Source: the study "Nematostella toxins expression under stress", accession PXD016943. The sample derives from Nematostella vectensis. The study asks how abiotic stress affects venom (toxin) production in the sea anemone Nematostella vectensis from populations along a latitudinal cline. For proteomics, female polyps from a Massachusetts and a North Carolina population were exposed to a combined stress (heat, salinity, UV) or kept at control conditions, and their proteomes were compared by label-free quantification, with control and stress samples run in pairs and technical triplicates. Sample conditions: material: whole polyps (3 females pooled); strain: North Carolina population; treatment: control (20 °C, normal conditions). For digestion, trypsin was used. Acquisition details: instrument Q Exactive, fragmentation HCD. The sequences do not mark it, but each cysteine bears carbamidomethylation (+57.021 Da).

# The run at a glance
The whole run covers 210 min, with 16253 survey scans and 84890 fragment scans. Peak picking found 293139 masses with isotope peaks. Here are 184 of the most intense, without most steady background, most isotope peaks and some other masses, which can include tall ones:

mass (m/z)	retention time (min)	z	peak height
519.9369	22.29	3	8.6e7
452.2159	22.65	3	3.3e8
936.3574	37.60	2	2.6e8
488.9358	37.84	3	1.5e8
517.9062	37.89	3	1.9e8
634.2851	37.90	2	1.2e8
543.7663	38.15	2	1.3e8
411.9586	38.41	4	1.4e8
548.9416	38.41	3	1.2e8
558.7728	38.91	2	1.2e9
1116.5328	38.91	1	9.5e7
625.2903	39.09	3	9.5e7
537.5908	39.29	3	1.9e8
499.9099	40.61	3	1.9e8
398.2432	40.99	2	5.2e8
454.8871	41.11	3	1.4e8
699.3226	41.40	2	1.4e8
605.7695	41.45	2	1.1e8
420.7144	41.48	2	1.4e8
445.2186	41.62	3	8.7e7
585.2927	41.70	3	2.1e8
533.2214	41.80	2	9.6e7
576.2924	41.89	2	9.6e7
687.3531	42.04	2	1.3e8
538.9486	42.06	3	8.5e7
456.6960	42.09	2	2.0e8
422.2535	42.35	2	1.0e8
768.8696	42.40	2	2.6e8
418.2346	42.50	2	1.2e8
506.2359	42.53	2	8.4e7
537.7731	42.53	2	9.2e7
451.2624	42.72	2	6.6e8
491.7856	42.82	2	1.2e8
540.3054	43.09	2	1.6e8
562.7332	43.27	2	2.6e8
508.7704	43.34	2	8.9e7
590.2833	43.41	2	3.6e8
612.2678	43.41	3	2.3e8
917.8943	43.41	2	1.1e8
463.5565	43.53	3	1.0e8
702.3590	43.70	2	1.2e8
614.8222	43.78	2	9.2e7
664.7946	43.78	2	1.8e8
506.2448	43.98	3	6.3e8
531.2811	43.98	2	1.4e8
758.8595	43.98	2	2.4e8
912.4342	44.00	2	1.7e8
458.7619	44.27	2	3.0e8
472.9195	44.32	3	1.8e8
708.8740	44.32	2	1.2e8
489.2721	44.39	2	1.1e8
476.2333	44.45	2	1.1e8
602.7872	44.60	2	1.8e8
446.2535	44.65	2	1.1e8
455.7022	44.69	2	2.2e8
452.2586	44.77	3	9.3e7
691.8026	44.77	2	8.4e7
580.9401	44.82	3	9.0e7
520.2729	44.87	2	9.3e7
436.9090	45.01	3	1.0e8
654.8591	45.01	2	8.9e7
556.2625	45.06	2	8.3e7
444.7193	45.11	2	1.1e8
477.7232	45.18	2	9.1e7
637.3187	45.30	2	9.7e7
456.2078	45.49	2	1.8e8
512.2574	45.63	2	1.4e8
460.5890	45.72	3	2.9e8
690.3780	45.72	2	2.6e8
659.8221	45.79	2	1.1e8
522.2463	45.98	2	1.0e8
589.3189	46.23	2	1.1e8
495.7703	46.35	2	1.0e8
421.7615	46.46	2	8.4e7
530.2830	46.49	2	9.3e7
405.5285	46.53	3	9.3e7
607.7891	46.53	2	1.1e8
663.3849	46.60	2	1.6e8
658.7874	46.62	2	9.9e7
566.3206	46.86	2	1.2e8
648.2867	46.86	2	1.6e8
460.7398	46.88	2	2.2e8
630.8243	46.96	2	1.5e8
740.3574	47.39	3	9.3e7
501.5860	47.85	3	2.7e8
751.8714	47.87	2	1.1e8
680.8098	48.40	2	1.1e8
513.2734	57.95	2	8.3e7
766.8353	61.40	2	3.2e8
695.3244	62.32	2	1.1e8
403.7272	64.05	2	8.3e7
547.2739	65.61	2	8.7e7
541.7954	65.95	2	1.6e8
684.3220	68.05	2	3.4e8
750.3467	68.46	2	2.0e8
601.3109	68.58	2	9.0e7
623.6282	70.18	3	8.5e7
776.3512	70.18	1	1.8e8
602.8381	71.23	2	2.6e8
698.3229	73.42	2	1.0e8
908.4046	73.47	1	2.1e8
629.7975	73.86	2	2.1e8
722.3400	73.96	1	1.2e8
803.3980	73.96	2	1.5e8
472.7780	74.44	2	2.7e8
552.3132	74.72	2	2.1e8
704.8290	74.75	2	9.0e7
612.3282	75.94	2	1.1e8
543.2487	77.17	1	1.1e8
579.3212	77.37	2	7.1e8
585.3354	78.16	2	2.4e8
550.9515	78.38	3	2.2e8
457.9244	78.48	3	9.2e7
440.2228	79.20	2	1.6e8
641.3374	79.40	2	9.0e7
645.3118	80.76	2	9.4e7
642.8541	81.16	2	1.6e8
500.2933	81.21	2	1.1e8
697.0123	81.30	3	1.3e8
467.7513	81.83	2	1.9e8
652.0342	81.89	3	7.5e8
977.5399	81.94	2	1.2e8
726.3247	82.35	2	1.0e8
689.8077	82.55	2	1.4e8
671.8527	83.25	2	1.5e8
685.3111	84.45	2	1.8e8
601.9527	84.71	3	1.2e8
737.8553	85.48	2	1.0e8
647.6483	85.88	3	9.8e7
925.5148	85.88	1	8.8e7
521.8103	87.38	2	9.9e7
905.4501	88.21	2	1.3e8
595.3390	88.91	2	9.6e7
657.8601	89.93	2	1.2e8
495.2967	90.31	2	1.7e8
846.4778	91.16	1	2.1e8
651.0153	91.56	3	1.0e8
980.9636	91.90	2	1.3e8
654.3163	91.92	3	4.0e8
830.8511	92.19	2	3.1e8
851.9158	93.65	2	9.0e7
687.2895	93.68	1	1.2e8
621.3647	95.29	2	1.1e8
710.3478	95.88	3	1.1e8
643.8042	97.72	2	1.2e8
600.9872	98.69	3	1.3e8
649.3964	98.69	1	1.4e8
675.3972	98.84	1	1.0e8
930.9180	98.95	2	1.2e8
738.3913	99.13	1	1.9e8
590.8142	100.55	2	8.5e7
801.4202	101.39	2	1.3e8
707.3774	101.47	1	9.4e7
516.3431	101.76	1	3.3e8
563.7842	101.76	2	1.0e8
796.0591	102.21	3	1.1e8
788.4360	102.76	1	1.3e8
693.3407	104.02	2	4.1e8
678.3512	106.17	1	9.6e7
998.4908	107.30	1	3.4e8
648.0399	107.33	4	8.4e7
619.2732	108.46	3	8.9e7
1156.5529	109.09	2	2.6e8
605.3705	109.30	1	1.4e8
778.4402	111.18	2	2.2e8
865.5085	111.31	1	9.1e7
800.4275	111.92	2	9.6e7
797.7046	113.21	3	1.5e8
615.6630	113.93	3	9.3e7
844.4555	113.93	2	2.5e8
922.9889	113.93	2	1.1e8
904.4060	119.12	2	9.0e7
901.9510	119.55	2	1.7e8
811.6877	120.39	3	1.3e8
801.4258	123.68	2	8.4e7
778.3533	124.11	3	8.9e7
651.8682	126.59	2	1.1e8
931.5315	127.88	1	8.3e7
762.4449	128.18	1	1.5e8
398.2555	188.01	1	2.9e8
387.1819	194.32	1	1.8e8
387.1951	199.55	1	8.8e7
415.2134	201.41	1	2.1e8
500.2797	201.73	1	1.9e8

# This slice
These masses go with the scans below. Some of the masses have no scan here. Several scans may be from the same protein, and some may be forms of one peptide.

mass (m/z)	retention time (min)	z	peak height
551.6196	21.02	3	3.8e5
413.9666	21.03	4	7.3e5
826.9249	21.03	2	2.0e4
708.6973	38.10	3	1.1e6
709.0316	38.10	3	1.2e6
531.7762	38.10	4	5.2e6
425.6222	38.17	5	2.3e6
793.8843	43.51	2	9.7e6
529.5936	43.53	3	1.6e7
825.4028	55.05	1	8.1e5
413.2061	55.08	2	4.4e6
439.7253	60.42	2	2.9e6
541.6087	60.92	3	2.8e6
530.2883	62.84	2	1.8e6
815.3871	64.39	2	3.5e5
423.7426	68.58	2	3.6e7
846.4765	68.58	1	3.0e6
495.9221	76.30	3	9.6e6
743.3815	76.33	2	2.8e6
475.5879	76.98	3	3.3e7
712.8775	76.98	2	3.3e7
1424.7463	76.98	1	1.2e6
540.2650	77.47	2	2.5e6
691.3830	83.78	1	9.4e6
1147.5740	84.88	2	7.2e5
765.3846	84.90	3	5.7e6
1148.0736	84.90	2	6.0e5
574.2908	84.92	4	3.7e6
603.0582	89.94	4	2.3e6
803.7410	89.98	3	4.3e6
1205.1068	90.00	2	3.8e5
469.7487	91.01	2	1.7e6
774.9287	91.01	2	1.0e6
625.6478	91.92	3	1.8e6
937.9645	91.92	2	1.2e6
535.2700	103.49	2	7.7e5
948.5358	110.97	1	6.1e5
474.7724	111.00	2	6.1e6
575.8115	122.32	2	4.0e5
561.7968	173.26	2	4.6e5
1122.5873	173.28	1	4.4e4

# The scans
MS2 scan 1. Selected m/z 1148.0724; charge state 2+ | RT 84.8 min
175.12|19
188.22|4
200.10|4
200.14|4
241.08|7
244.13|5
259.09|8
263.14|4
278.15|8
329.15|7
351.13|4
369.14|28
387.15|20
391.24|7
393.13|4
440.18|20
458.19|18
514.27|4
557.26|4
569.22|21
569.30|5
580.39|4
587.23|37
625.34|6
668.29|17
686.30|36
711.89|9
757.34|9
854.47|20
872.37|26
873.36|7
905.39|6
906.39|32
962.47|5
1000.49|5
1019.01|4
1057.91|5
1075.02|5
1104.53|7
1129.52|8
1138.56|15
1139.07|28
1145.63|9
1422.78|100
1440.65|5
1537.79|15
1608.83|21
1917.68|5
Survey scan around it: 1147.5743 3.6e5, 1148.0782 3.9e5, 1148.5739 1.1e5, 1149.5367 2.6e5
Sequence: EEQAEVADPKDLDKTSFLMK picked at isotope +1
Reliability: confident
Source protein: Uncharacterized protein (NEMVEDRAFT_v1g93924, A7RUG0)
Fragment matches: y2 = 278.15 | y3 = 391.24 | y5 = 625.34 | y7 = 854.47 | y12 = 1422.78 | y12 2+ = 711.89 | y13 = 1537.79 | y14 = 1608.83 | b2 = 259.09 | b3 = 387.15 | b4 = 458.19 | b5 = 587.23 | b6 = 686.30 | b7 = 757.34 | b8 = 872.37 | b13 = 1440.65 | b2-H2O = 241.08 | b3-H2O = 369.14 | b4-H2O = 440.18 | b5-H2O = 569.22 | b6-H2O = 668.29 | b18-NH3 2+ = 1000.49 | precursor-H2O 2+ = 1138.56 | precursor-NH3 2+ = 1139.07 | internal QA = 200.10 | internal KD = 244.13 | internal EQA = 329.15 | internal PKDLD = 569.30

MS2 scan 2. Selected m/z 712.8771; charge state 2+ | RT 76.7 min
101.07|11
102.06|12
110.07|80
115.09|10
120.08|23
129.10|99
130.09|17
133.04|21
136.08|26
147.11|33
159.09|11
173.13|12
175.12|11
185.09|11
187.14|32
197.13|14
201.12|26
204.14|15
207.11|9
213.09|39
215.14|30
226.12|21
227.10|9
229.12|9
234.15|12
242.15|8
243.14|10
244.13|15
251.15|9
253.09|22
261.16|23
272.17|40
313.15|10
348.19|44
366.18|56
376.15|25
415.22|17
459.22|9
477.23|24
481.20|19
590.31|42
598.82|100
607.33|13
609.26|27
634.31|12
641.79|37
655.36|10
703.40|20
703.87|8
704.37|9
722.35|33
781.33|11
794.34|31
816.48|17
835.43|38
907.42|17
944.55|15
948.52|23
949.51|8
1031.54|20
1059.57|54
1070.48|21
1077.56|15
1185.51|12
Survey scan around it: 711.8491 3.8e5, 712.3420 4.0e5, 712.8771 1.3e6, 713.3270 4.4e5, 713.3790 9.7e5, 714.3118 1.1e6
Sequence: DLHDQLLLESNK
Reliability: confident
Source protein: Uncharacterized protein (NEMVEDRAFT_v1g93924, A7RUG0)
Fragment matches: y1 = 147.11 | y2 = 261.16 | y3 = 348.19 | y4 = 477.23 | y5 = 590.31 | y6 = 703.40 | y7 = 816.48 | y8 = 944.55 | y9 = 1059.57 | y10 2+ = 598.82 | y11 2+ = 655.36 | b2 = 229.12 | b3 = 366.18 | b4 = 481.20 | b5 = 609.26 | b6 = 722.35 | b7 = 835.43 | b8 = 948.52 | b9 = 1077.56 | y1-H2O = 129.10 | y1-NH3 = 130.09 | y2-NH3 = 244.13 | y4-H2O = 459.22 | a2 = 201.12 | precursor-H2O 2+ = 703.87 | precursor-NH3 2+ = 704.37 | internal LE-CO = 215.14 | internal QL = 242.15 | internal LE = 243.14 | internal LH = 251.15 | internal HD = 253.09 | Imm-Q = 101.07 | Imm-E = 102.06 | Imm-H = 110.07

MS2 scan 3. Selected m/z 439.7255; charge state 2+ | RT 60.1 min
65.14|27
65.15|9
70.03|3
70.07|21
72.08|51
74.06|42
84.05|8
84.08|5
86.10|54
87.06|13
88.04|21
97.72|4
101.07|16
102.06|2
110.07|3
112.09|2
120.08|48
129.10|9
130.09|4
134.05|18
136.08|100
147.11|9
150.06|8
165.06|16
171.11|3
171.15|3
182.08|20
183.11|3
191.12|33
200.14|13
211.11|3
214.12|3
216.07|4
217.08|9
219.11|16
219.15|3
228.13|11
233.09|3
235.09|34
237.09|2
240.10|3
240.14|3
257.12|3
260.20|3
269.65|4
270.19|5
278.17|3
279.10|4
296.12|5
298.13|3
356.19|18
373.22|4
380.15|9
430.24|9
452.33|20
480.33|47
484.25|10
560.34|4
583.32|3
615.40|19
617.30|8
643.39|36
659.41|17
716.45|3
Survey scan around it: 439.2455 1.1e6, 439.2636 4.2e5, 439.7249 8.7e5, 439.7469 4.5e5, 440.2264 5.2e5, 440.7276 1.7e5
Sequence: NLQQVNY
Reliability: tentative
Source protein: Uncharacterized protein (NEMVEDRAFT_v1g93924, A7RUG0), if the peptide is right
Fragment matches: y1 = 182.08 | y2 = 296.12 | b2 = 228.13 | b3 = 356.19 | b4 = 484.25 | b5 = 583.32 | y2-NH3 = 279.10 | b2-NH3 = 211.11 | a1 = 87.06 | a2 = 200.14 | Imm-V = 72.08 | Imm-Q-NH3 = 84.05 | Imm-L/I = 86.10 | Imm-Q = 101.07 | Imm-Y = 136.08

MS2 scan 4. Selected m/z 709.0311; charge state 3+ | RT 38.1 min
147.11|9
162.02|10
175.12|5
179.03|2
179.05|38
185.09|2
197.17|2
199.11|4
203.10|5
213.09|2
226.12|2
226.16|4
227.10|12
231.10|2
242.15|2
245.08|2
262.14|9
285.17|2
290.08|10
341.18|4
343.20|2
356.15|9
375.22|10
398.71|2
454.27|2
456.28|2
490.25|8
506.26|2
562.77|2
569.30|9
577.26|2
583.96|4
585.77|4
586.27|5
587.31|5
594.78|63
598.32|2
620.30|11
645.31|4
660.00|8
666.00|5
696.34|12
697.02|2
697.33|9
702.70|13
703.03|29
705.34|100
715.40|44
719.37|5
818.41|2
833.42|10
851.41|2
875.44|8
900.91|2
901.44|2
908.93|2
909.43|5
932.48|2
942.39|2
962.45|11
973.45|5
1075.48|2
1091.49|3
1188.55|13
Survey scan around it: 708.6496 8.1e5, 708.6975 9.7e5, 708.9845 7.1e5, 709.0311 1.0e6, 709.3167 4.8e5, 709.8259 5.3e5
Sequence: QRPREEQAEVADPKDLDK picked at isotope +1
Reliability: fairly confident
Source protein: Uncharacterized protein (NEMVEDRAFT_v1g93924, A7RUG0)
Fragment matches: y1 = 147.11 | y2 = 262.14 | y3 = 375.22 | y4 = 490.25 | y6 = 715.40 | b2 = 285.17 | b6 2+ = 398.71 | b9 2+ = 562.77 | b12 2+ = 705.34 | b15 2+ = 875.44 | b12-H2O 2+ = 696.34 | precursor-H2O 3+ = 702.70 | precursor-NH3 3+ = 703.03 | internal DP-CO = 185.09 | internal DP = 213.09 | internal PK = 226.16 | internal DPK = 341.18 | internal PKDLD = 569.30

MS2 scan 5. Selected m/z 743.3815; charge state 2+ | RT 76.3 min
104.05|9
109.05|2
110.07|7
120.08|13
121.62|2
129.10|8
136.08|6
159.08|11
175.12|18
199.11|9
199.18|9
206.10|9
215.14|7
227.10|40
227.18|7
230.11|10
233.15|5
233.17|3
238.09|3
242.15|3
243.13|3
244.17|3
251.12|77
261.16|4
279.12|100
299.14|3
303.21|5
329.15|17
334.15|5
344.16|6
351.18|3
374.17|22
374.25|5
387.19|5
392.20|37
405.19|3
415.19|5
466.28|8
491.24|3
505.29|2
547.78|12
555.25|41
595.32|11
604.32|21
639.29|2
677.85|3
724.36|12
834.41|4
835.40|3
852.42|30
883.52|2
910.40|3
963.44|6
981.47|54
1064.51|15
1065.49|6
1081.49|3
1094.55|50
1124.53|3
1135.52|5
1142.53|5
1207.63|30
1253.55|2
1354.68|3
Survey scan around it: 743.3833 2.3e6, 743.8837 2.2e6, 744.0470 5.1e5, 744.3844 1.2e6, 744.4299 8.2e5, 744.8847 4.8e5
Sequence: MFILEQEEYKR
Reliability: confident
Source protein: Uncharacterized protein (NEMVEDRAFT_v1g93924, A7RUG0)
Fragment matches: y1 = 175.12 | y2 = 303.21 | y3 = 466.28 | y4 = 595.32 | y5 = 724.36 | y6 = 852.42 | y7 = 981.47 | y7 2+ = 491.24 | y8 = 1094.55 | y8 2+ = 547.78 | y9 = 1207.63 | y9 2+ = 604.32 | b2 = 279.12 | b3 = 392.20 | b4 = 505.29 | y6-H2O = 834.41 | y6-NH3 = 835.40 | a2 = 251.12 | internal IL-CO = 199.18 | internal LE-CO = 215.14 | internal IL = 227.18 | internal LE = 243.13 | internal FI = 261.16 | internal FIL = 374.25 | Imm-M = 104.05 | Imm-F = 120.08 | Imm-Y = 136.08

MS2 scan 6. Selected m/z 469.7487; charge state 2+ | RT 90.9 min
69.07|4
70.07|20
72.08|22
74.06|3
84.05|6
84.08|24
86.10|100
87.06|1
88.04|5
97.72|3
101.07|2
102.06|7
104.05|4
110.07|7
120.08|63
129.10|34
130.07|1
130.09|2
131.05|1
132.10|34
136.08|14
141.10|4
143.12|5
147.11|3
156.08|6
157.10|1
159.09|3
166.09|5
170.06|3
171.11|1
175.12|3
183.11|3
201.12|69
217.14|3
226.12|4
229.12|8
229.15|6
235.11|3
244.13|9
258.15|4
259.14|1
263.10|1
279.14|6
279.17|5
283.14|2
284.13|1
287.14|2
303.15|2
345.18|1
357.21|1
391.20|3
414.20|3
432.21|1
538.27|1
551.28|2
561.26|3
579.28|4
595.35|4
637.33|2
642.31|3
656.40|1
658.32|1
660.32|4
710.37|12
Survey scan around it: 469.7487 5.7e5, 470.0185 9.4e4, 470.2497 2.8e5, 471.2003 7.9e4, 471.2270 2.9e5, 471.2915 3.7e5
Sequence: DLDKTSFL
Reliability: fairly confident
Source protein: Uncharacterized protein (NEMVEDRAFT_v1g93924, A7RUG0)
Fragment matches: y1 = 132.10 | y2 = 279.17 | y5 = 595.35 | y6 = 710.37 | b2 = 229.12 | b6 = 660.32 | b6-H2O = 642.31 | a1 = 88.04 | a2 = 201.12 | internal SF = 235.11 | internal DK = 244.13 | internal DKT = 345.18 | internal LDK = 357.21 | internal DKTS = 432.21 | Imm-T = 74.06 | Imm-K-NH3 = 84.08 | Imm-L/I = 86.10 | Imm-F = 120.08

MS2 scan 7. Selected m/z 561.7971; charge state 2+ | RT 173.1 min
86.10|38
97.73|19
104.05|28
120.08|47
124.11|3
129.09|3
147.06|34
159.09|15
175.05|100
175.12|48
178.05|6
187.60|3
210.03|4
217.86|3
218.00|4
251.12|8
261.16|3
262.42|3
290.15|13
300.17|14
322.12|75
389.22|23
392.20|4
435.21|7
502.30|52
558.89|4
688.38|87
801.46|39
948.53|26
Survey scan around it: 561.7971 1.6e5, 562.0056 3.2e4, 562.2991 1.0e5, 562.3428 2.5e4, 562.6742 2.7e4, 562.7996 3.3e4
Sequence: (+43.01)-MFLWLVDR
Reliability: fairly confident
Source protein: Uncharacterized protein (NEMVEDRAFT_v1g93924, A7RUG0)
Fragment matches: y1 = 175.12 | y2 = 290.15 | y3 = 389.22 | y4 = 502.30 | y5 = 688.38 | y6 = 801.46 | y7 = 948.53 | b1 = 175.05 | b2 = 322.12 | b3 = 435.21 | a1 = 147.06 | internal FL = 261.16 | internal LW = 300.17 | Imm-L/I = 86.10 | Imm-M = 104.05 | Imm-F = 120.08 | Imm-W = 159.09

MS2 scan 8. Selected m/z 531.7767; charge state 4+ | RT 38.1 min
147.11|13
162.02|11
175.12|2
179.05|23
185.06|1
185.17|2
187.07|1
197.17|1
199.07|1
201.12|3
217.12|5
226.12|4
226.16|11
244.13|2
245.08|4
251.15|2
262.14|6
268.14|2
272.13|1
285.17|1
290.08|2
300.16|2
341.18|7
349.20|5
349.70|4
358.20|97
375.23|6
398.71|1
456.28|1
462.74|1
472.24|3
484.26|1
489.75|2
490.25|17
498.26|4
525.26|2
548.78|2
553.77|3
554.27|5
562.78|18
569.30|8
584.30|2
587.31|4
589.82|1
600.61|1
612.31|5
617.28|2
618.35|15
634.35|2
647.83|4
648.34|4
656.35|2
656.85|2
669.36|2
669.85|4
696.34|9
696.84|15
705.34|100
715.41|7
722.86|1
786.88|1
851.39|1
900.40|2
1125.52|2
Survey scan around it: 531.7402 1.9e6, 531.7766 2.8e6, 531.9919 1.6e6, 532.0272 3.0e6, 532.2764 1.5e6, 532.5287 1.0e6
Sequence: QRPREEQAEVADPKDLDK
Reliability: confident
Source protein: Uncharacterized protein (NEMVEDRAFT_v1g93924, A7RUG0)
Fragment matches: y1 = 147.11 | y2 = 262.14 | y3 = 375.23 | y4 = 490.25 | y5 = 618.35 | y6 = 715.41 | y6 2+ = 358.20 | b2 = 285.17 | b6 2+ = 398.71 | b7 2+ = 462.74 | b8 2+ = 498.26 | b9 2+ = 562.78 | b10 2+ = 612.31 | b11 2+ = 647.83 | b12 2+ = 705.34 | y2-H2O = 244.13 | y4-H2O = 472.24 | y6-H2O 2+ = 349.20 | b2-NH3 = 268.14 | b8-NH3 2+ = 489.75 | b9-H2O 2+ = 553.77 | b9-NH3 2+ = 554.27 | b12-H2O 2+ = 696.34 | b12-NH3 2+ = 696.84 | internal AD = 187.07 | internal PK = 226.16 | internal AEV = 300.16 | internal DPK = 341.18 | internal PKDLD = 569.30 | b11 2+ isotope = 648.34

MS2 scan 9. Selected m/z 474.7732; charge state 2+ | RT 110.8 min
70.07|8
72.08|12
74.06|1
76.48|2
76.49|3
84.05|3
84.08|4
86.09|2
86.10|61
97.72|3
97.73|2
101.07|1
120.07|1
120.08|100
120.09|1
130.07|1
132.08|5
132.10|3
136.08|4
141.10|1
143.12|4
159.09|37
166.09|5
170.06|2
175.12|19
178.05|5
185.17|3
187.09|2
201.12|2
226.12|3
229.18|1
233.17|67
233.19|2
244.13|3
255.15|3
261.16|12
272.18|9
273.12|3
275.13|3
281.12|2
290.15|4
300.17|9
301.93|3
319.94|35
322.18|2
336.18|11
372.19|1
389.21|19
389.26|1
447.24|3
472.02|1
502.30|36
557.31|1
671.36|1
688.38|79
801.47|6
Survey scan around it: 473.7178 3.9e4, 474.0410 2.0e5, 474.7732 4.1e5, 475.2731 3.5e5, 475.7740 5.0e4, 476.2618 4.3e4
Relative to scan 7, the neutral mass is about 174.05 Da lighter. Recurring here: scan 7's y1, y2, y3, y4, y5 and y6. Moved by the same mass: scan 7's b3 to 261.16 (b2 here).
Sequence: FLWLVDR
Reliability: confident
Source protein: Uncharacterized protein (NEMVEDRAFT_v1g93924, A7RUG0)
Fragment matches: y1 = 175.12 | y2 = 290.15 | y3 = 389.21 | y4 = 502.30 | y5 = 688.38 | y6 = 801.47 | b2 = 261.16 | b3 = 447.24 | y2-NH3 = 273.12 | y3-NH3 = 372.19 | y5-NH3 = 671.36 | y5-NH3 2+ = 336.18 | a2 = 233.17 | internal LW-CO = 272.18 | internal LW = 300.17 | Imm-V = 72.08 | Imm-L/I = 86.10 | Imm-F = 120.08 | Imm-W = 159.09

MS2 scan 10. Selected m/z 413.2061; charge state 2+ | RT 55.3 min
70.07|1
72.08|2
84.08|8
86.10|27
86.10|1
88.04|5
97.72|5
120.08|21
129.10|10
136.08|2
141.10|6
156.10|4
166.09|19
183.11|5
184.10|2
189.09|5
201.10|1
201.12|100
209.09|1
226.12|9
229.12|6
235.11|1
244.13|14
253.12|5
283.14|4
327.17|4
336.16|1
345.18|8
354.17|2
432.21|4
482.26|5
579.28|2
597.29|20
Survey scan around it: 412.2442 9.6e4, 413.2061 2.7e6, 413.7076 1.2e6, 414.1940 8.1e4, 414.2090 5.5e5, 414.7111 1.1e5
Compared with scan 6, this peptide measures about 113.09 Da lighter. The peaks in common include scan 6's b2. Shifted by that mass: that scan's y2 to 166.09 (y1 here), y5 to 482.26 (y4 here), y6 to 597.29 (y5 here).
Sequence: DLDKTSF
Reliability: confident
Source protein: Uncharacterized protein (NEMVEDRAFT_v1g93924, A7RUG0)
Fragment matches: y1 = 166.09 | y2 = 253.12 | y3 = 354.17 | y4 = 482.26 | y5 = 597.29 | b2 = 229.12 | y2-H2O = 235.11 | y3-H2O = 336.16 | y5-H2O = 579.28 | a1 = 88.04 | a2 = 201.12 | internal TS = 189.09 | internal DK = 244.13 | internal DKT-H2O = 327.17 | internal DKT = 345.18 | internal DKTS = 432.21 | Imm-K-NH3 = 84.08 | Imm-L/I = 86.10 | Imm-F = 120.08

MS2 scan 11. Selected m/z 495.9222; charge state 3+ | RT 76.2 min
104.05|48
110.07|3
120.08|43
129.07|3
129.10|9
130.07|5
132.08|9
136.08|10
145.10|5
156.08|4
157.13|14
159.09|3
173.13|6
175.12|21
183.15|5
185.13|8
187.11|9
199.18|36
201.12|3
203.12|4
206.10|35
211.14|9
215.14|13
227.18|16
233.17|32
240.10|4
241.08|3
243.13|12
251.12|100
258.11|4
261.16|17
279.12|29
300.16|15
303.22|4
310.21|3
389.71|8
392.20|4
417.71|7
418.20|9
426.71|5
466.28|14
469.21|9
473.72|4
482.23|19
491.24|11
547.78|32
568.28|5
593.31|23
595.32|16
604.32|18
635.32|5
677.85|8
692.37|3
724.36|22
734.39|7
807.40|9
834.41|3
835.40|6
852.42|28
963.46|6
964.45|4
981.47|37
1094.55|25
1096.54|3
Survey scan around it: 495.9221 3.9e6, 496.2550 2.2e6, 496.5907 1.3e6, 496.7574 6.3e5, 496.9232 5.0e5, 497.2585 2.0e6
The same neutral mass as scan 5, at another charge and at about the same time. Shared peaks include scan 5's y4, y5, y6, y7, y7 2+, y8, y8 2+ and y9 2+.
Sequence: MFILEQEEYKR
Reliability: confident
Source protein: Uncharacterized protein (NEMVEDRAFT_v1g93924, A7RUG0)
Fragment matches: y1 = 175.12 | y2 = 303.22 | y3 = 466.28 | y4 = 595.32 | y5 = 724.36 | y6 = 852.42 | y6 2+ = 426.71 | y7 = 981.47 | y7 2+ = 491.24 | y8 = 1094.55 | y8 2+ = 547.78 | y9 2+ = 604.32 | y10 2+ = 677.85 | b2 = 279.12 | b3 = 392.20 | y6-H2O = 834.41 | y6-NH3 = 835.40 | y6-H2O 2+ = 417.71 | y6-NH3 2+ = 418.20 | y7-H2O = 963.46 | y7-H2O 2+ = 482.23 | a2 = 251.12 | internal IL-CO = 199.18 | internal LE-CO = 215.14 | internal IL = 227.18 | internal FI-CO = 233.17 | internal EQ-H2O = 240.10 | internal LE = 243.13 | internal EQ = 258.11 | internal FI = 261.16 | Imm-M = 104.05 | Imm-F = 120.08 | Imm-Y = 136.08

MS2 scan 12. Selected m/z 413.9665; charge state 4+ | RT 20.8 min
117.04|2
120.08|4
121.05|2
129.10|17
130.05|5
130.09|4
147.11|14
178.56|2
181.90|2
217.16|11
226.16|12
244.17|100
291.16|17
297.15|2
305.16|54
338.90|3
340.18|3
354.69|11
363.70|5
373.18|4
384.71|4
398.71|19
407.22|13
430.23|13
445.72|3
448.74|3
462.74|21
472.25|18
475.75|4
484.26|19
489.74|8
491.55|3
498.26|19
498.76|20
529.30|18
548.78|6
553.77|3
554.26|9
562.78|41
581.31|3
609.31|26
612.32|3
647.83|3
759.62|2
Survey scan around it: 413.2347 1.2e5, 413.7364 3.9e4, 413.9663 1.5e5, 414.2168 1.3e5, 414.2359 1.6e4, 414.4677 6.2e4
Against scan 8, this peptide measures about 471.24 Da lighter. The peaks in common include that scan's b6 2+, b7 2+, b8 2+, b9 2+, b10 2+, b11 2+ and y1. Shifted by that mass: that scan's y6 to 244.17 (y2 here).
Sequence: QRPREEQAEVADPK
Reliability: confident
Source protein: Uncharacterized protein (NEMVEDRAFT_v1g93924, A7RUG0)
Fragment matches: y1 = 147.11 | y2 = 244.17 | y4 = 430.23 | y5 = 529.30 | b6 2+ = 398.71 | b7 2+ = 462.74 | b8 2+ = 498.26 | b9 2+ = 562.78 | b10 2+ = 612.32 | b11 2+ = 647.83 | y1-H2O = 129.10 | y1-NH3 = 130.09 | y2-H2O = 226.16 | b8-NH3 2+ = 489.74 | b9-H2O 2+ = 553.77 | b9-NH3 2+ = 554.26 | b8 2+ isotope = 498.76

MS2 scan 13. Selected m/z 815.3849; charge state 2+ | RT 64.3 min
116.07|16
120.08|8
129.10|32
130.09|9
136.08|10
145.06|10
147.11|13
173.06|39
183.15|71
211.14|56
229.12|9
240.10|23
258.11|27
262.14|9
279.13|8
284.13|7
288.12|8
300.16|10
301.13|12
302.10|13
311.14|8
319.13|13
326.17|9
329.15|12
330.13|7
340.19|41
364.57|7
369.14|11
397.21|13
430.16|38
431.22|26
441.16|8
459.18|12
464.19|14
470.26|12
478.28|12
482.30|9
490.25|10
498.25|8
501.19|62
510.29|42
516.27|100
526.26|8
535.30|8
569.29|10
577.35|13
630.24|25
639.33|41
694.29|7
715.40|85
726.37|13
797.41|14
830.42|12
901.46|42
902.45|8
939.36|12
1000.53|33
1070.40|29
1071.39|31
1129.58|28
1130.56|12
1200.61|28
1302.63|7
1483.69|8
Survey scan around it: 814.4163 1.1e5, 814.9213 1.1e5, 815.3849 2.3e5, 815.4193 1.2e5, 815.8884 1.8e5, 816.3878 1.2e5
Against scan 8, the neutral mass is about 494.32 Da lighter. The peaks in common include that scan's y1, y2, y4 and y6.
Sequence: (+43.01)-EEQAEVADPKDLDK
Reliability: fairly confident
Source protein: Uncharacterized protein (NEMVEDRAFT_v1g93924, A7RUG0)
Fragment matches: y1 = 147.11 | y2 = 262.14 | y4 = 490.25 | y6 = 715.40 | y7 = 830.42 | y8 = 901.46 | y9 = 1000.53 | y10 = 1129.58 | y11 = 1200.61 | b1 = 173.06 | b2 = 302.10 | b3 = 430.16 | b4 = 501.19 | b5 = 630.24 | y1-H2O = 129.10 | y1-NH3 = 130.09 | a1 = 145.06 | internal ADP = 284.13 | internal AEV = 300.16 | internal EQA-H2O = 311.14 | internal EQA = 329.15 | internal PKDLD = 569.29

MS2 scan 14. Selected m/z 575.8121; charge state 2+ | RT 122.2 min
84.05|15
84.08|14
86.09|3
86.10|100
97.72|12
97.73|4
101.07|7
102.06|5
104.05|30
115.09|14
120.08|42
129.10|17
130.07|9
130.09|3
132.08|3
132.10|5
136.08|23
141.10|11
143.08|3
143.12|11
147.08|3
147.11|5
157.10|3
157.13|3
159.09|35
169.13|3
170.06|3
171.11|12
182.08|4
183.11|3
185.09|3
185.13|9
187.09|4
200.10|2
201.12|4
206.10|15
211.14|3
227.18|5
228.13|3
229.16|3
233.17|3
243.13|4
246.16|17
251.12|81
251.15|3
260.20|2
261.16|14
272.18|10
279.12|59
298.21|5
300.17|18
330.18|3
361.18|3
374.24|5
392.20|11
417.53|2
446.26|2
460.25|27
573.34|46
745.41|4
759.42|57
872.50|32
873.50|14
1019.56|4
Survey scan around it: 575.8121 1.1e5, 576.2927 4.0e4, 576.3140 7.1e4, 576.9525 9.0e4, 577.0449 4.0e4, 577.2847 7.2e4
Sequence: MFLWLVDRA
Reliability: confident
Source protein: Uncharacterized protein (NEMVEDRAFT_v1g93924, A7RUG0)
Fragment matches: y2 = 246.16 | y3 = 361.18 | y4 = 460.25 | y5 = 573.34 | y6 = 759.42 | y7 = 872.50 | y8 = 1019.56 | b2 = 279.12 | b3 = 392.20 | a2 = 251.12 | internal FL-CO = 233.17 | internal FL = 261.16 | internal LW-CO = 272.18 | internal LW = 300.17 | Imm-L/I = 86.10 | Imm-M = 104.05 | Imm-F = 120.08 | Imm-W = 159.09

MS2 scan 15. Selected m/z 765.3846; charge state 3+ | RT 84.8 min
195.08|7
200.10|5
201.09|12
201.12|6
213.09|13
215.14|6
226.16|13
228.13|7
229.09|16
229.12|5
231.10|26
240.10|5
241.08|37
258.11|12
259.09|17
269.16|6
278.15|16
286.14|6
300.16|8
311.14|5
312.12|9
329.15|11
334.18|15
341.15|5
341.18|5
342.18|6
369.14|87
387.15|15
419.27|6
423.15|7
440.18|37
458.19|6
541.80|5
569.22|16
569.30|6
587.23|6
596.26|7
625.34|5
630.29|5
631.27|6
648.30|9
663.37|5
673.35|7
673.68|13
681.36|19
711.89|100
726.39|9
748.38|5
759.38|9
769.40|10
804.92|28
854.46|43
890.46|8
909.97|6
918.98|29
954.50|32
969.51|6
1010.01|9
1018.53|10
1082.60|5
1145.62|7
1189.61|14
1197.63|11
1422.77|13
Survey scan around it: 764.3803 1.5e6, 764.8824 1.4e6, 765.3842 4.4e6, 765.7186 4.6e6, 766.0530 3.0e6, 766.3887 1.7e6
Sequence: EEQAEVADPKDLDKTSFLMK
Reliability: confident
Source protein: Uncharacterized protein (NEMVEDRAFT_v1g93924, A7RUG0)
Fragment matches: y2 = 278.15 | y5 = 625.34 | y6 = 726.39 | y8 = 969.51 | y9 = 1082.60 | y9 2+ = 541.80 | y10 = 1197.63 | y11 2+ = 663.37 | y12 = 1422.77 | y12 2+ = 711.89 | y13 2+ = 769.40 | y14 2+ = 804.92 | y15 2+ = 854.46 | y16 2+ = 918.98 | y17 2+ = 954.50 | y18 2+ = 1018.53 | b2 = 259.09 | b3 = 387.15 | b4 = 458.19 | b5 = 587.23 | y16-H2O 2+ = 909.97 | y18-NH3 2+ = 1010.01 | b2-H2O = 241.08 | b3-H2O = 369.14 | b4-H2O = 440.18 | b5-H2O = 569.22 | a2 = 231.10 | precursor-H2O 3+ = 759.38 | internal QA = 200.10 | internal AE = 201.09 | internal EV-CO = 201.12 | internal DP = 213.09 | internal PK = 226.16 | internal EV = 229.12 | internal EQ-H2O = 240.10 | internal EQ = 258.11 | internal VAD = 286.14 | internal AEV = 300.16 | internal EQA-H2O = 311.14 | internal EQA = 329.15 | internal DPK = 341.18 | internal PKDLD = 569.30

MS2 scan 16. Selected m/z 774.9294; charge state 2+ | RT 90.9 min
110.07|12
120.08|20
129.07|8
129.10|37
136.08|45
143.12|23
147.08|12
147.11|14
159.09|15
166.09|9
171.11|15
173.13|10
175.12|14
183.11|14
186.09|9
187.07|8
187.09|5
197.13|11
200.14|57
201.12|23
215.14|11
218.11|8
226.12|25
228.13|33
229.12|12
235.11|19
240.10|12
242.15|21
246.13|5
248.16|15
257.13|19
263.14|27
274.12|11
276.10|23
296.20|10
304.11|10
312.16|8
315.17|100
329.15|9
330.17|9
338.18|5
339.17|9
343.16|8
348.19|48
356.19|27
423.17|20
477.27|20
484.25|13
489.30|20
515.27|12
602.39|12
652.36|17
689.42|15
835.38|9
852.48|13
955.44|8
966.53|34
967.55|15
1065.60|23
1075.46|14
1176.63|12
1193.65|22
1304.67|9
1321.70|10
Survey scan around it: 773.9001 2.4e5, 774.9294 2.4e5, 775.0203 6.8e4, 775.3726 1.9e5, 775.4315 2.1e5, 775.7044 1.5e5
Sequence: NLQQVNYSIGALTK
Reliability: confident
Source protein: Uncharacterized protein (NEMVEDRAFT_v1g93924, A7RUG0)
Fragment matches: y1 = 147.11 | y2 = 248.16 | y5 = 489.30 | y6 = 602.39 | y7 = 689.42 | y8 = 852.48 | y9 = 966.53 | y10 = 1065.60 | y11 = 1193.65 | y12 = 1321.70 | b2 = 228.13 | b3 = 356.19 | b4 = 484.25 | y1-H2O = 129.10 | y11-NH3 = 1176.63 | y12-H2O 2+ = 652.36 | b3-H2O = 338.18 | b3-NH3 = 339.17 | a2 = 200.14 | internal IGA = 242.15 | Imm-Y = 136.08

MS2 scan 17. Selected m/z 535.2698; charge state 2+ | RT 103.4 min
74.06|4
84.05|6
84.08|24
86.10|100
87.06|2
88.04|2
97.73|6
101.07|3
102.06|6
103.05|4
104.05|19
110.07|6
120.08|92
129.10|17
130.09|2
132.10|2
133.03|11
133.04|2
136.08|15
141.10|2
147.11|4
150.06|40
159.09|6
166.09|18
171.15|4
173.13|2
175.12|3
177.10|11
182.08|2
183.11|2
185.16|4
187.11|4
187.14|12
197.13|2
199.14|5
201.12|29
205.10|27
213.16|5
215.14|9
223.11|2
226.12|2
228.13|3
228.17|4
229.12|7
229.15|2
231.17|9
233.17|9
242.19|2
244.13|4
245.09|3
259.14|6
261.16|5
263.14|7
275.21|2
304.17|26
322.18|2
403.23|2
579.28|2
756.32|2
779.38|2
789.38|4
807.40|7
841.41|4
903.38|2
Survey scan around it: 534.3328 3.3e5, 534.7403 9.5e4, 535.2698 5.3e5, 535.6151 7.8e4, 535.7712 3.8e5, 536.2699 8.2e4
Sequence: no confident match

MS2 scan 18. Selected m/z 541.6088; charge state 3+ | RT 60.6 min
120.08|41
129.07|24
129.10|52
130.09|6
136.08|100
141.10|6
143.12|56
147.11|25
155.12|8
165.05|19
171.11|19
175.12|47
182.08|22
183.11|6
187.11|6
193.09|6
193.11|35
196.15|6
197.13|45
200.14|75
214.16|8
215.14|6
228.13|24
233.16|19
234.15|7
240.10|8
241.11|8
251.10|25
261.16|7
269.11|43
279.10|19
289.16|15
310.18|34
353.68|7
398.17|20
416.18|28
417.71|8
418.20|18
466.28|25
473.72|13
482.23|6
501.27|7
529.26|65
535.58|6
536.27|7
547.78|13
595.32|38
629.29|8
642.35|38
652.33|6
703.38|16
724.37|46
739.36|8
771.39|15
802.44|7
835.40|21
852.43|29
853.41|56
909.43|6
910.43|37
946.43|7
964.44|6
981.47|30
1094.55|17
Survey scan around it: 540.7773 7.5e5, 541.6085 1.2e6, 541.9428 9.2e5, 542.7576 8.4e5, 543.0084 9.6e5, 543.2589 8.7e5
Against scan 5, this peptide measures about 137.06 Da heavier. Recurring here: that scan's y1, y3, y4, y5, y6, y7, y8 and y8 2+. Shifted by that mass: that scan's b2 to 416.18 (b3 here), b3 to 529.26 (b4 here), b4 to 642.35 (b5 here).
Sequence: HMFILEQEEYKR
Reliability: confident
Source protein: Uncharacterized protein (NEMVEDRAFT_v1g93924, A7RUG0)
Fragment matches: y1 = 175.12 | y3 = 466.28 | y4 = 595.32 | y5 = 724.37 | y6 = 852.43 | y7 = 981.47 | y8 = 1094.55 | y8 2+ = 547.78 | b2 = 269.11 | b3 = 416.18 | b4 = 529.26 | b5 = 642.35 | b6 = 771.39 | y4-H2O 2+ = 289.16 | y5-H2O 2+ = 353.68 | y6-NH3 = 835.40 | y6-H2O 2+ = 417.71 | y6-NH3 2+ = 418.20 | y7-NH3 = 964.44 | y7-H2O 2+ = 482.23 | b3-H2O = 398.17 | a2 = 241.11 | a4 = 501.27 | internal FI-CO = 233.16 | internal FI = 261.16 | Imm-F = 120.08 | Imm-Y = 136.08

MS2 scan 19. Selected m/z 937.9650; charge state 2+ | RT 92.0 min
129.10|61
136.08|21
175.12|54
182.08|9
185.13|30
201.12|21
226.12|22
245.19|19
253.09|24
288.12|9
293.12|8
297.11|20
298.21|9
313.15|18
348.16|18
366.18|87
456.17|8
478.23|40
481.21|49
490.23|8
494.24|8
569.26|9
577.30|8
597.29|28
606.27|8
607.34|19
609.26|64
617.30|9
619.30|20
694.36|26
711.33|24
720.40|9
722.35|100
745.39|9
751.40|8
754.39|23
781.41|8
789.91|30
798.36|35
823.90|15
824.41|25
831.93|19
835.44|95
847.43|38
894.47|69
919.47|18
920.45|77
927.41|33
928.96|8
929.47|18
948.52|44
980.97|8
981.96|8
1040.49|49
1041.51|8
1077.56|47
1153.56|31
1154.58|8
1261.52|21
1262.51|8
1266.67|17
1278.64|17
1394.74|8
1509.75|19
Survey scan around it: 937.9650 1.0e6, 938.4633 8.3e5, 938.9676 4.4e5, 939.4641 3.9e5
Relative to scan 2, this peptide measures about 450.18 Da heavier. Shared peaks include scan 2's b3, b4, b5, b6, b7, b8 and b9. Shifted by that mass: that scan's y1 to 597.29 (y5 here), y2 to 711.33 (y6 here), y3 to 798.36 (y7 here), y4 to 927.41 (y8 here), y5 to 1040.49 (y9 here).
Sequence: DLHDQLLLESNKTADY
Reliability: confident
Source protein: Uncharacterized protein (NEMVEDRAFT_v1g93924, A7RUG0)
Fragment matches: y1 = 182.08 | y2 = 297.11 | y5 = 597.29 | y6 = 711.33 | y7 = 798.36 | y8 = 927.41 | y9 = 1040.49 | y11 = 1266.67 | y12 = 1394.74 | y13 = 1509.75 | y14 2+ = 823.90 | b3 = 366.18 | b4 = 481.21 | b5 = 609.26 | b6 = 722.35 | b7 = 835.44 | b8 = 948.52 | b9 = 1077.56 | b11 = 1278.64 | b13 2+ = 754.39 | b14 2+ = 789.91 | b15 2+ = 847.43 | b3-H2O = 348.16 | b13-H2O 2+ = 745.39 | b14-NH3 2+ = 781.41 | a2 = 201.12 | precursor-H2O 2+ = 928.96 | internal HD = 253.09 | internal TAD = 288.12 | Imm-Y = 136.08 | y14 2+ isotope = 824.41

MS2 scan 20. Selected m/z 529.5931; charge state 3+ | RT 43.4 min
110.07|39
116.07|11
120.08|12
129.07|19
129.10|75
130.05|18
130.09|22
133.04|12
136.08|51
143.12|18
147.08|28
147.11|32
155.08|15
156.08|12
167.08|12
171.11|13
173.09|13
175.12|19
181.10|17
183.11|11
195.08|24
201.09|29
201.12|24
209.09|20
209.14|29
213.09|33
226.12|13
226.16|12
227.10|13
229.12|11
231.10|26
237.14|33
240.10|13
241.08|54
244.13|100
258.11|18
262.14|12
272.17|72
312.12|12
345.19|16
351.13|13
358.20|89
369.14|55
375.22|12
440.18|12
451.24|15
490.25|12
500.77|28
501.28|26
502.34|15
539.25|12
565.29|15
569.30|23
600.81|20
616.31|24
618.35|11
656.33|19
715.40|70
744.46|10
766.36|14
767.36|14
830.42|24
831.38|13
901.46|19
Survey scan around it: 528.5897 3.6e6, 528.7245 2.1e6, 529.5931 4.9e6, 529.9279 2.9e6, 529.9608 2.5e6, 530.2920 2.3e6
Against scan 13, this peptide measures about 43.00 Da lighter. The peaks in common include that scan's y1, y2, y4, y6, y7 and y8.
Sequence: EEQAEVADPKDLDK
Reliability: confident
Source protein: Uncharacterized protein (NEMVEDRAFT_v1g93924, A7RUG0)
Fragment matches: y1 = 147.11 | y2 = 262.14 | y3 = 375.22 | y4 = 490.25 | y5 = 618.35 | y6 = 715.40 | y6 2+ = 358.20 | y7 = 830.42 | y8 = 901.46 | y8 2+ = 451.24 | y9 2+ = 500.77 | y10 2+ = 565.29 | y11 2+ = 600.81 | y1-H2O = 129.10 | y1-NH3 = 130.09 | y2-H2O = 244.13 | y12-NH3 2+ = 656.33 | b2-H2O = 241.08 | b3-H2O = 369.14 | b4-H2O = 440.18 | a2 = 231.10 | internal VA-CO = 143.12 | internal VA = 171.11 | internal AE-CO = 173.09 | internal AE = 201.09 | internal EV-CO = 201.12 | internal DP = 213.09 | internal PK = 226.16 | internal EV = 229.12 | internal EQ-H2O = 240.10 | internal EQ = 258.11 | internal PKDLD = 569.30

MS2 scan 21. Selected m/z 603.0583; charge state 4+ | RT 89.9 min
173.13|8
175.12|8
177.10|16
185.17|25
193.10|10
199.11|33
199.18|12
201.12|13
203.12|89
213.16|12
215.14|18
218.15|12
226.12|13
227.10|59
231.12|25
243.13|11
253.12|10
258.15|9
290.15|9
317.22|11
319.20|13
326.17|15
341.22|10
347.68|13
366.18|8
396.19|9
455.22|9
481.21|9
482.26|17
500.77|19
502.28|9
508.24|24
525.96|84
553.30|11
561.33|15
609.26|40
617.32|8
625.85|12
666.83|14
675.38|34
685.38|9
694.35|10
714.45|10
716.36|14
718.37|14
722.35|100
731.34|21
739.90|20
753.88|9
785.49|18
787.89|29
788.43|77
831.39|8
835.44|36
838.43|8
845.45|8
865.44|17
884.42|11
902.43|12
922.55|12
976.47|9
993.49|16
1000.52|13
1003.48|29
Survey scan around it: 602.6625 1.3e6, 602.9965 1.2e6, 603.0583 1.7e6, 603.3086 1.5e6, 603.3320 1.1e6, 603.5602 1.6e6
Compared with scan 19, this peptide measures about 534.29 Da heavier. The peaks in common include scan 19's b3, b4, b5, b6 and b7. Moved by the same mass: that scan's y1 to 716.36 (y6 here), y2 to 831.39 (y7 here).
Sequence: DLHDQLLLESNKTADYAYTAK
Reliability: confident
Source protein: Uncharacterized protein (NEMVEDRAFT_v1g93924, A7RUG0)
Fragment matches: y2 = 218.15 | y3 = 319.20 | y4 = 482.26 | y5 = 553.30 | y6 = 716.36 | y7 = 831.39 | y8 = 902.43 | y9 = 1003.48 | y12 2+ = 666.83 | y13 2+ = 731.34 | y14 2+ = 787.89 | b3 = 366.18 | b4 = 481.21 | b5 = 609.26 | b6 = 722.35 | b7 = 835.44 | y8-H2O = 884.42 | a2 = 201.12 | a6 = 694.35
Looks chimeric with: VMPEVEGAAHANGLLGLK, charge 3, m/z 602.66; its peaks: b2 = 231.12 | y3 = 317.22 | y7 = 714.45 | y8 = 785.49 | y9 = 922.55

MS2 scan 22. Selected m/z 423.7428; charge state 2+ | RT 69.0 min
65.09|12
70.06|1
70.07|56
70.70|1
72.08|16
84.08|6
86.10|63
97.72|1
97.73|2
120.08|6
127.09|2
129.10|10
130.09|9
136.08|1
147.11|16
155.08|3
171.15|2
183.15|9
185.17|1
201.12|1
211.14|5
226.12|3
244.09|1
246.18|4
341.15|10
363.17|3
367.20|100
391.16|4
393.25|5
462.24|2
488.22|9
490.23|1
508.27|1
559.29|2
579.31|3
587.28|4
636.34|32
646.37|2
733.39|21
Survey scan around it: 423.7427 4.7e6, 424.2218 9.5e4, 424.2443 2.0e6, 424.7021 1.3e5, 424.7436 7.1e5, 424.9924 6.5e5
Sequence: LPGADFVK
Reliability: confident
Source protein: Uncharacterized protein (NEMVEDRAFT_v1g93924, A7RUG0)
Fragment matches: y1 = 147.11 | y2 = 246.18 | y3 = 393.25 | y4 = 508.27 | y5 = 579.31 | y6 = 636.34 | y7 = 733.39 | y7 2+ = 367.20 | b2 = 211.14 | y1-H2O = 129.10 | y1-NH3 = 130.09 | a2 = 183.15 | internal PG-CO = 127.09 | internal PG = 155.08 | internal PGA = 226.12 | internal GAD = 244.09 | internal PGAD = 341.15 | internal GADF = 391.16 | internal PGADF = 488.22 | internal PGADFV = 587.28 | Imm-P = 70.07 | Imm-V = 72.08 | Imm-K-NH3 = 84.08 | Imm-L/I = 86.10 | Imm-F = 120.08

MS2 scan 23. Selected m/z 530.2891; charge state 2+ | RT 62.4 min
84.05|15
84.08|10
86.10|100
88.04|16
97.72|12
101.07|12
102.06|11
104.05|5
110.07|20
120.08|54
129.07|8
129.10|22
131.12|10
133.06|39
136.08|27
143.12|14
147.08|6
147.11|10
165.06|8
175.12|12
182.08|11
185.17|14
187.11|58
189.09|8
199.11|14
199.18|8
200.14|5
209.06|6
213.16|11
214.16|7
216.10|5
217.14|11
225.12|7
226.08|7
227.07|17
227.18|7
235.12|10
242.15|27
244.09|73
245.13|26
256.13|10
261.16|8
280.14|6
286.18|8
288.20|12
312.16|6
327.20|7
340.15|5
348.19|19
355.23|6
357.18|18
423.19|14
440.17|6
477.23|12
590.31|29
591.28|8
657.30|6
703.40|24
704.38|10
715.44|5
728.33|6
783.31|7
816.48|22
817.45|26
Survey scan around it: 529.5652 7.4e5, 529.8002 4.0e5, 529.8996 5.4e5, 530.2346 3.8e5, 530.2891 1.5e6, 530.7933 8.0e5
Against scan 2, this peptide measures about 365.18 Da lighter. Recurring here: scan 2's y1, y2, y3, y4, y5, y6 and y7. Shifted by that mass: that scan's b5 to 244.09 (b2 here), b6 to 357.18 (b3 here).
Sequence: DQLLLESNK
Reliability: confident
Source protein: Uncharacterized protein (NEMVEDRAFT_v1g93924, A7RUG0)
Fragment matches: y1 = 147.11 | y2 = 261.16 | y3 = 348.19 | y4 = 477.23 | y5 = 590.31 | y6 = 703.40 | y7 = 816.48 | b2 = 244.09 | b3 = 357.18 | y1-H2O = 129.10 | b2-H2O = 226.08 | b2-NH3 = 227.07 | b3-NH3 = 340.15 | a1 = 88.04 | a2 = 216.10 | internal QLL = 355.23 | Imm-E-H2O = 84.05 | Imm-K-NH3 = 84.08 | Imm-L/I = 86.10 | Imm-Q = 101.07 | Imm-E = 102.06

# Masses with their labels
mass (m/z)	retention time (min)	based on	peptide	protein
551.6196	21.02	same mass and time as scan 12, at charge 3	QRPREEQAEVADPK	Uncharacterized protein (A7RUG0)
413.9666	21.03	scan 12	QRPREEQAEVADPK	Uncharacterized protein (A7RUG0)
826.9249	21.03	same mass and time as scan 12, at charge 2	QRPREEQAEVADPK	Uncharacterized protein (A7RUG0)
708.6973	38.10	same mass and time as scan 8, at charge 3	QRPREEQAEVADPKDLDK	Uncharacterized protein (A7RUG0)
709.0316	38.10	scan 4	QRPREEQAEVADPKDLDK picked at isotope +1	Uncharacterized protein (A7RUG0)
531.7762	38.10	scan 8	QRPREEQAEVADPKDLDK	Uncharacterized protein (A7RUG0)
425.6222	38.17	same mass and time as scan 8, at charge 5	QRPREEQAEVADPKDLDK	Uncharacterized protein (A7RUG0)
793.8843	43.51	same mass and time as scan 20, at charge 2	EEQAEVADPKDLDK	Uncharacterized protein (A7RUG0)
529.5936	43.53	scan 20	EEQAEVADPKDLDK	Uncharacterized protein (A7RUG0)
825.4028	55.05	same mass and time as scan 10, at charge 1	DLDKTSF	Uncharacterized protein (A7RUG0)
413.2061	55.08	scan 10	DLDKTSF	Uncharacterized protein (A7RUG0)
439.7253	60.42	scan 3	NLQQVNY (uncertain)	Uncharacterized protein (A7RUG0), if the peptide is right
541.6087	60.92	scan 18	HMFILEQEEYKR	Uncharacterized protein (A7RUG0)
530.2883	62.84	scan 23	DQLLLESNK	Uncharacterized protein (A7RUG0)
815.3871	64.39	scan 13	(+43.01)-EEQAEVADPKDLDK	Uncharacterized protein (A7RUG0)
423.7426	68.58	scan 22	LPGADFVK	Uncharacterized protein (A7RUG0)
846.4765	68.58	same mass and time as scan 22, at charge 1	LPGADFVK	Uncharacterized protein (A7RUG0)
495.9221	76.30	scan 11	MFILEQEEYKR	Uncharacterized protein (A7RUG0)
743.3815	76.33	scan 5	MFILEQEEYKR	Uncharacterized protein (A7RUG0)
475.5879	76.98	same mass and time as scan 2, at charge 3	DLHDQLLLESNK	Uncharacterized protein (A7RUG0)
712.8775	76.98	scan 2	DLHDQLLLESNK	Uncharacterized protein (A7RUG0)
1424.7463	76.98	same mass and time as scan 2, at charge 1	DLHDQLLLESNK	Uncharacterized protein (A7RUG0)
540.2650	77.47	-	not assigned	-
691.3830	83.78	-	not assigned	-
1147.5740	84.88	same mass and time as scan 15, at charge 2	EEQAEVADPKDLDKTSFLMK	Uncharacterized protein (A7RUG0)
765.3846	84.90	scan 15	EEQAEVADPKDLDKTSFLMK	Uncharacterized protein (A7RUG0)
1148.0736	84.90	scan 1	EEQAEVADPKDLDKTSFLMK picked at isotope +1	Uncharacterized protein (A7RUG0)
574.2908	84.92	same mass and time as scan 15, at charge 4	EEQAEVADPKDLDKTSFLMK	Uncharacterized protein (A7RUG0)
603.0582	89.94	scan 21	DLHDQLLLESNKTADYAYTAK	Uncharacterized protein (A7RUG0)
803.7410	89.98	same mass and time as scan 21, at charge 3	DLHDQLLLESNKTADYAYTAK	Uncharacterized protein (A7RUG0)
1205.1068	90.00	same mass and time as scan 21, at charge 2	DLHDQLLLESNKTADYAYTAK	Uncharacterized protein (A7RUG0)
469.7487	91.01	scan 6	DLDKTSFL	Uncharacterized protein (A7RUG0)
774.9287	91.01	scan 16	NLQQVNYSIGALTK	Uncharacterized protein (A7RUG0)
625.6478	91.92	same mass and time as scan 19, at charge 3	DLHDQLLLESNKTADY	Uncharacterized protein (A7RUG0)
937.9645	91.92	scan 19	DLHDQLLLESNKTADY	Uncharacterized protein (A7RUG0)
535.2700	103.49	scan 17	not assigned	-
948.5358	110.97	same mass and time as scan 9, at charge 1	FLWLVDR	Uncharacterized protein (A7RUG0)
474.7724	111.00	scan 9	FLWLVDR	Uncharacterized protein (A7RUG0)
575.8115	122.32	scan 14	MFLWLVDRA	Uncharacterized protein (A7RUG0)
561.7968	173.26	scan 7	(+43.01)-MFLWLVDR	Uncharacterized protein (A7RUG0)
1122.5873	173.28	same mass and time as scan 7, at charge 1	(+43.01)-MFLWLVDR	Uncharacterized protein (A7RUG0)

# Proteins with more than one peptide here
- Scans 1, 2, 4, 5, 6, 7, 8, 9, 10, 11, 12, 13, 14, 15, 16, 18, 19, 20, 21, 22 and 23: 17 peptides of Uncharacterized protein (NEMVEDRAFT_v1g93924, A7RUG0). These scans cover residues 292-312, 363-394, 413-426, 432-440 and 489-500 of its 521 residues. Scan 3 may belong here too.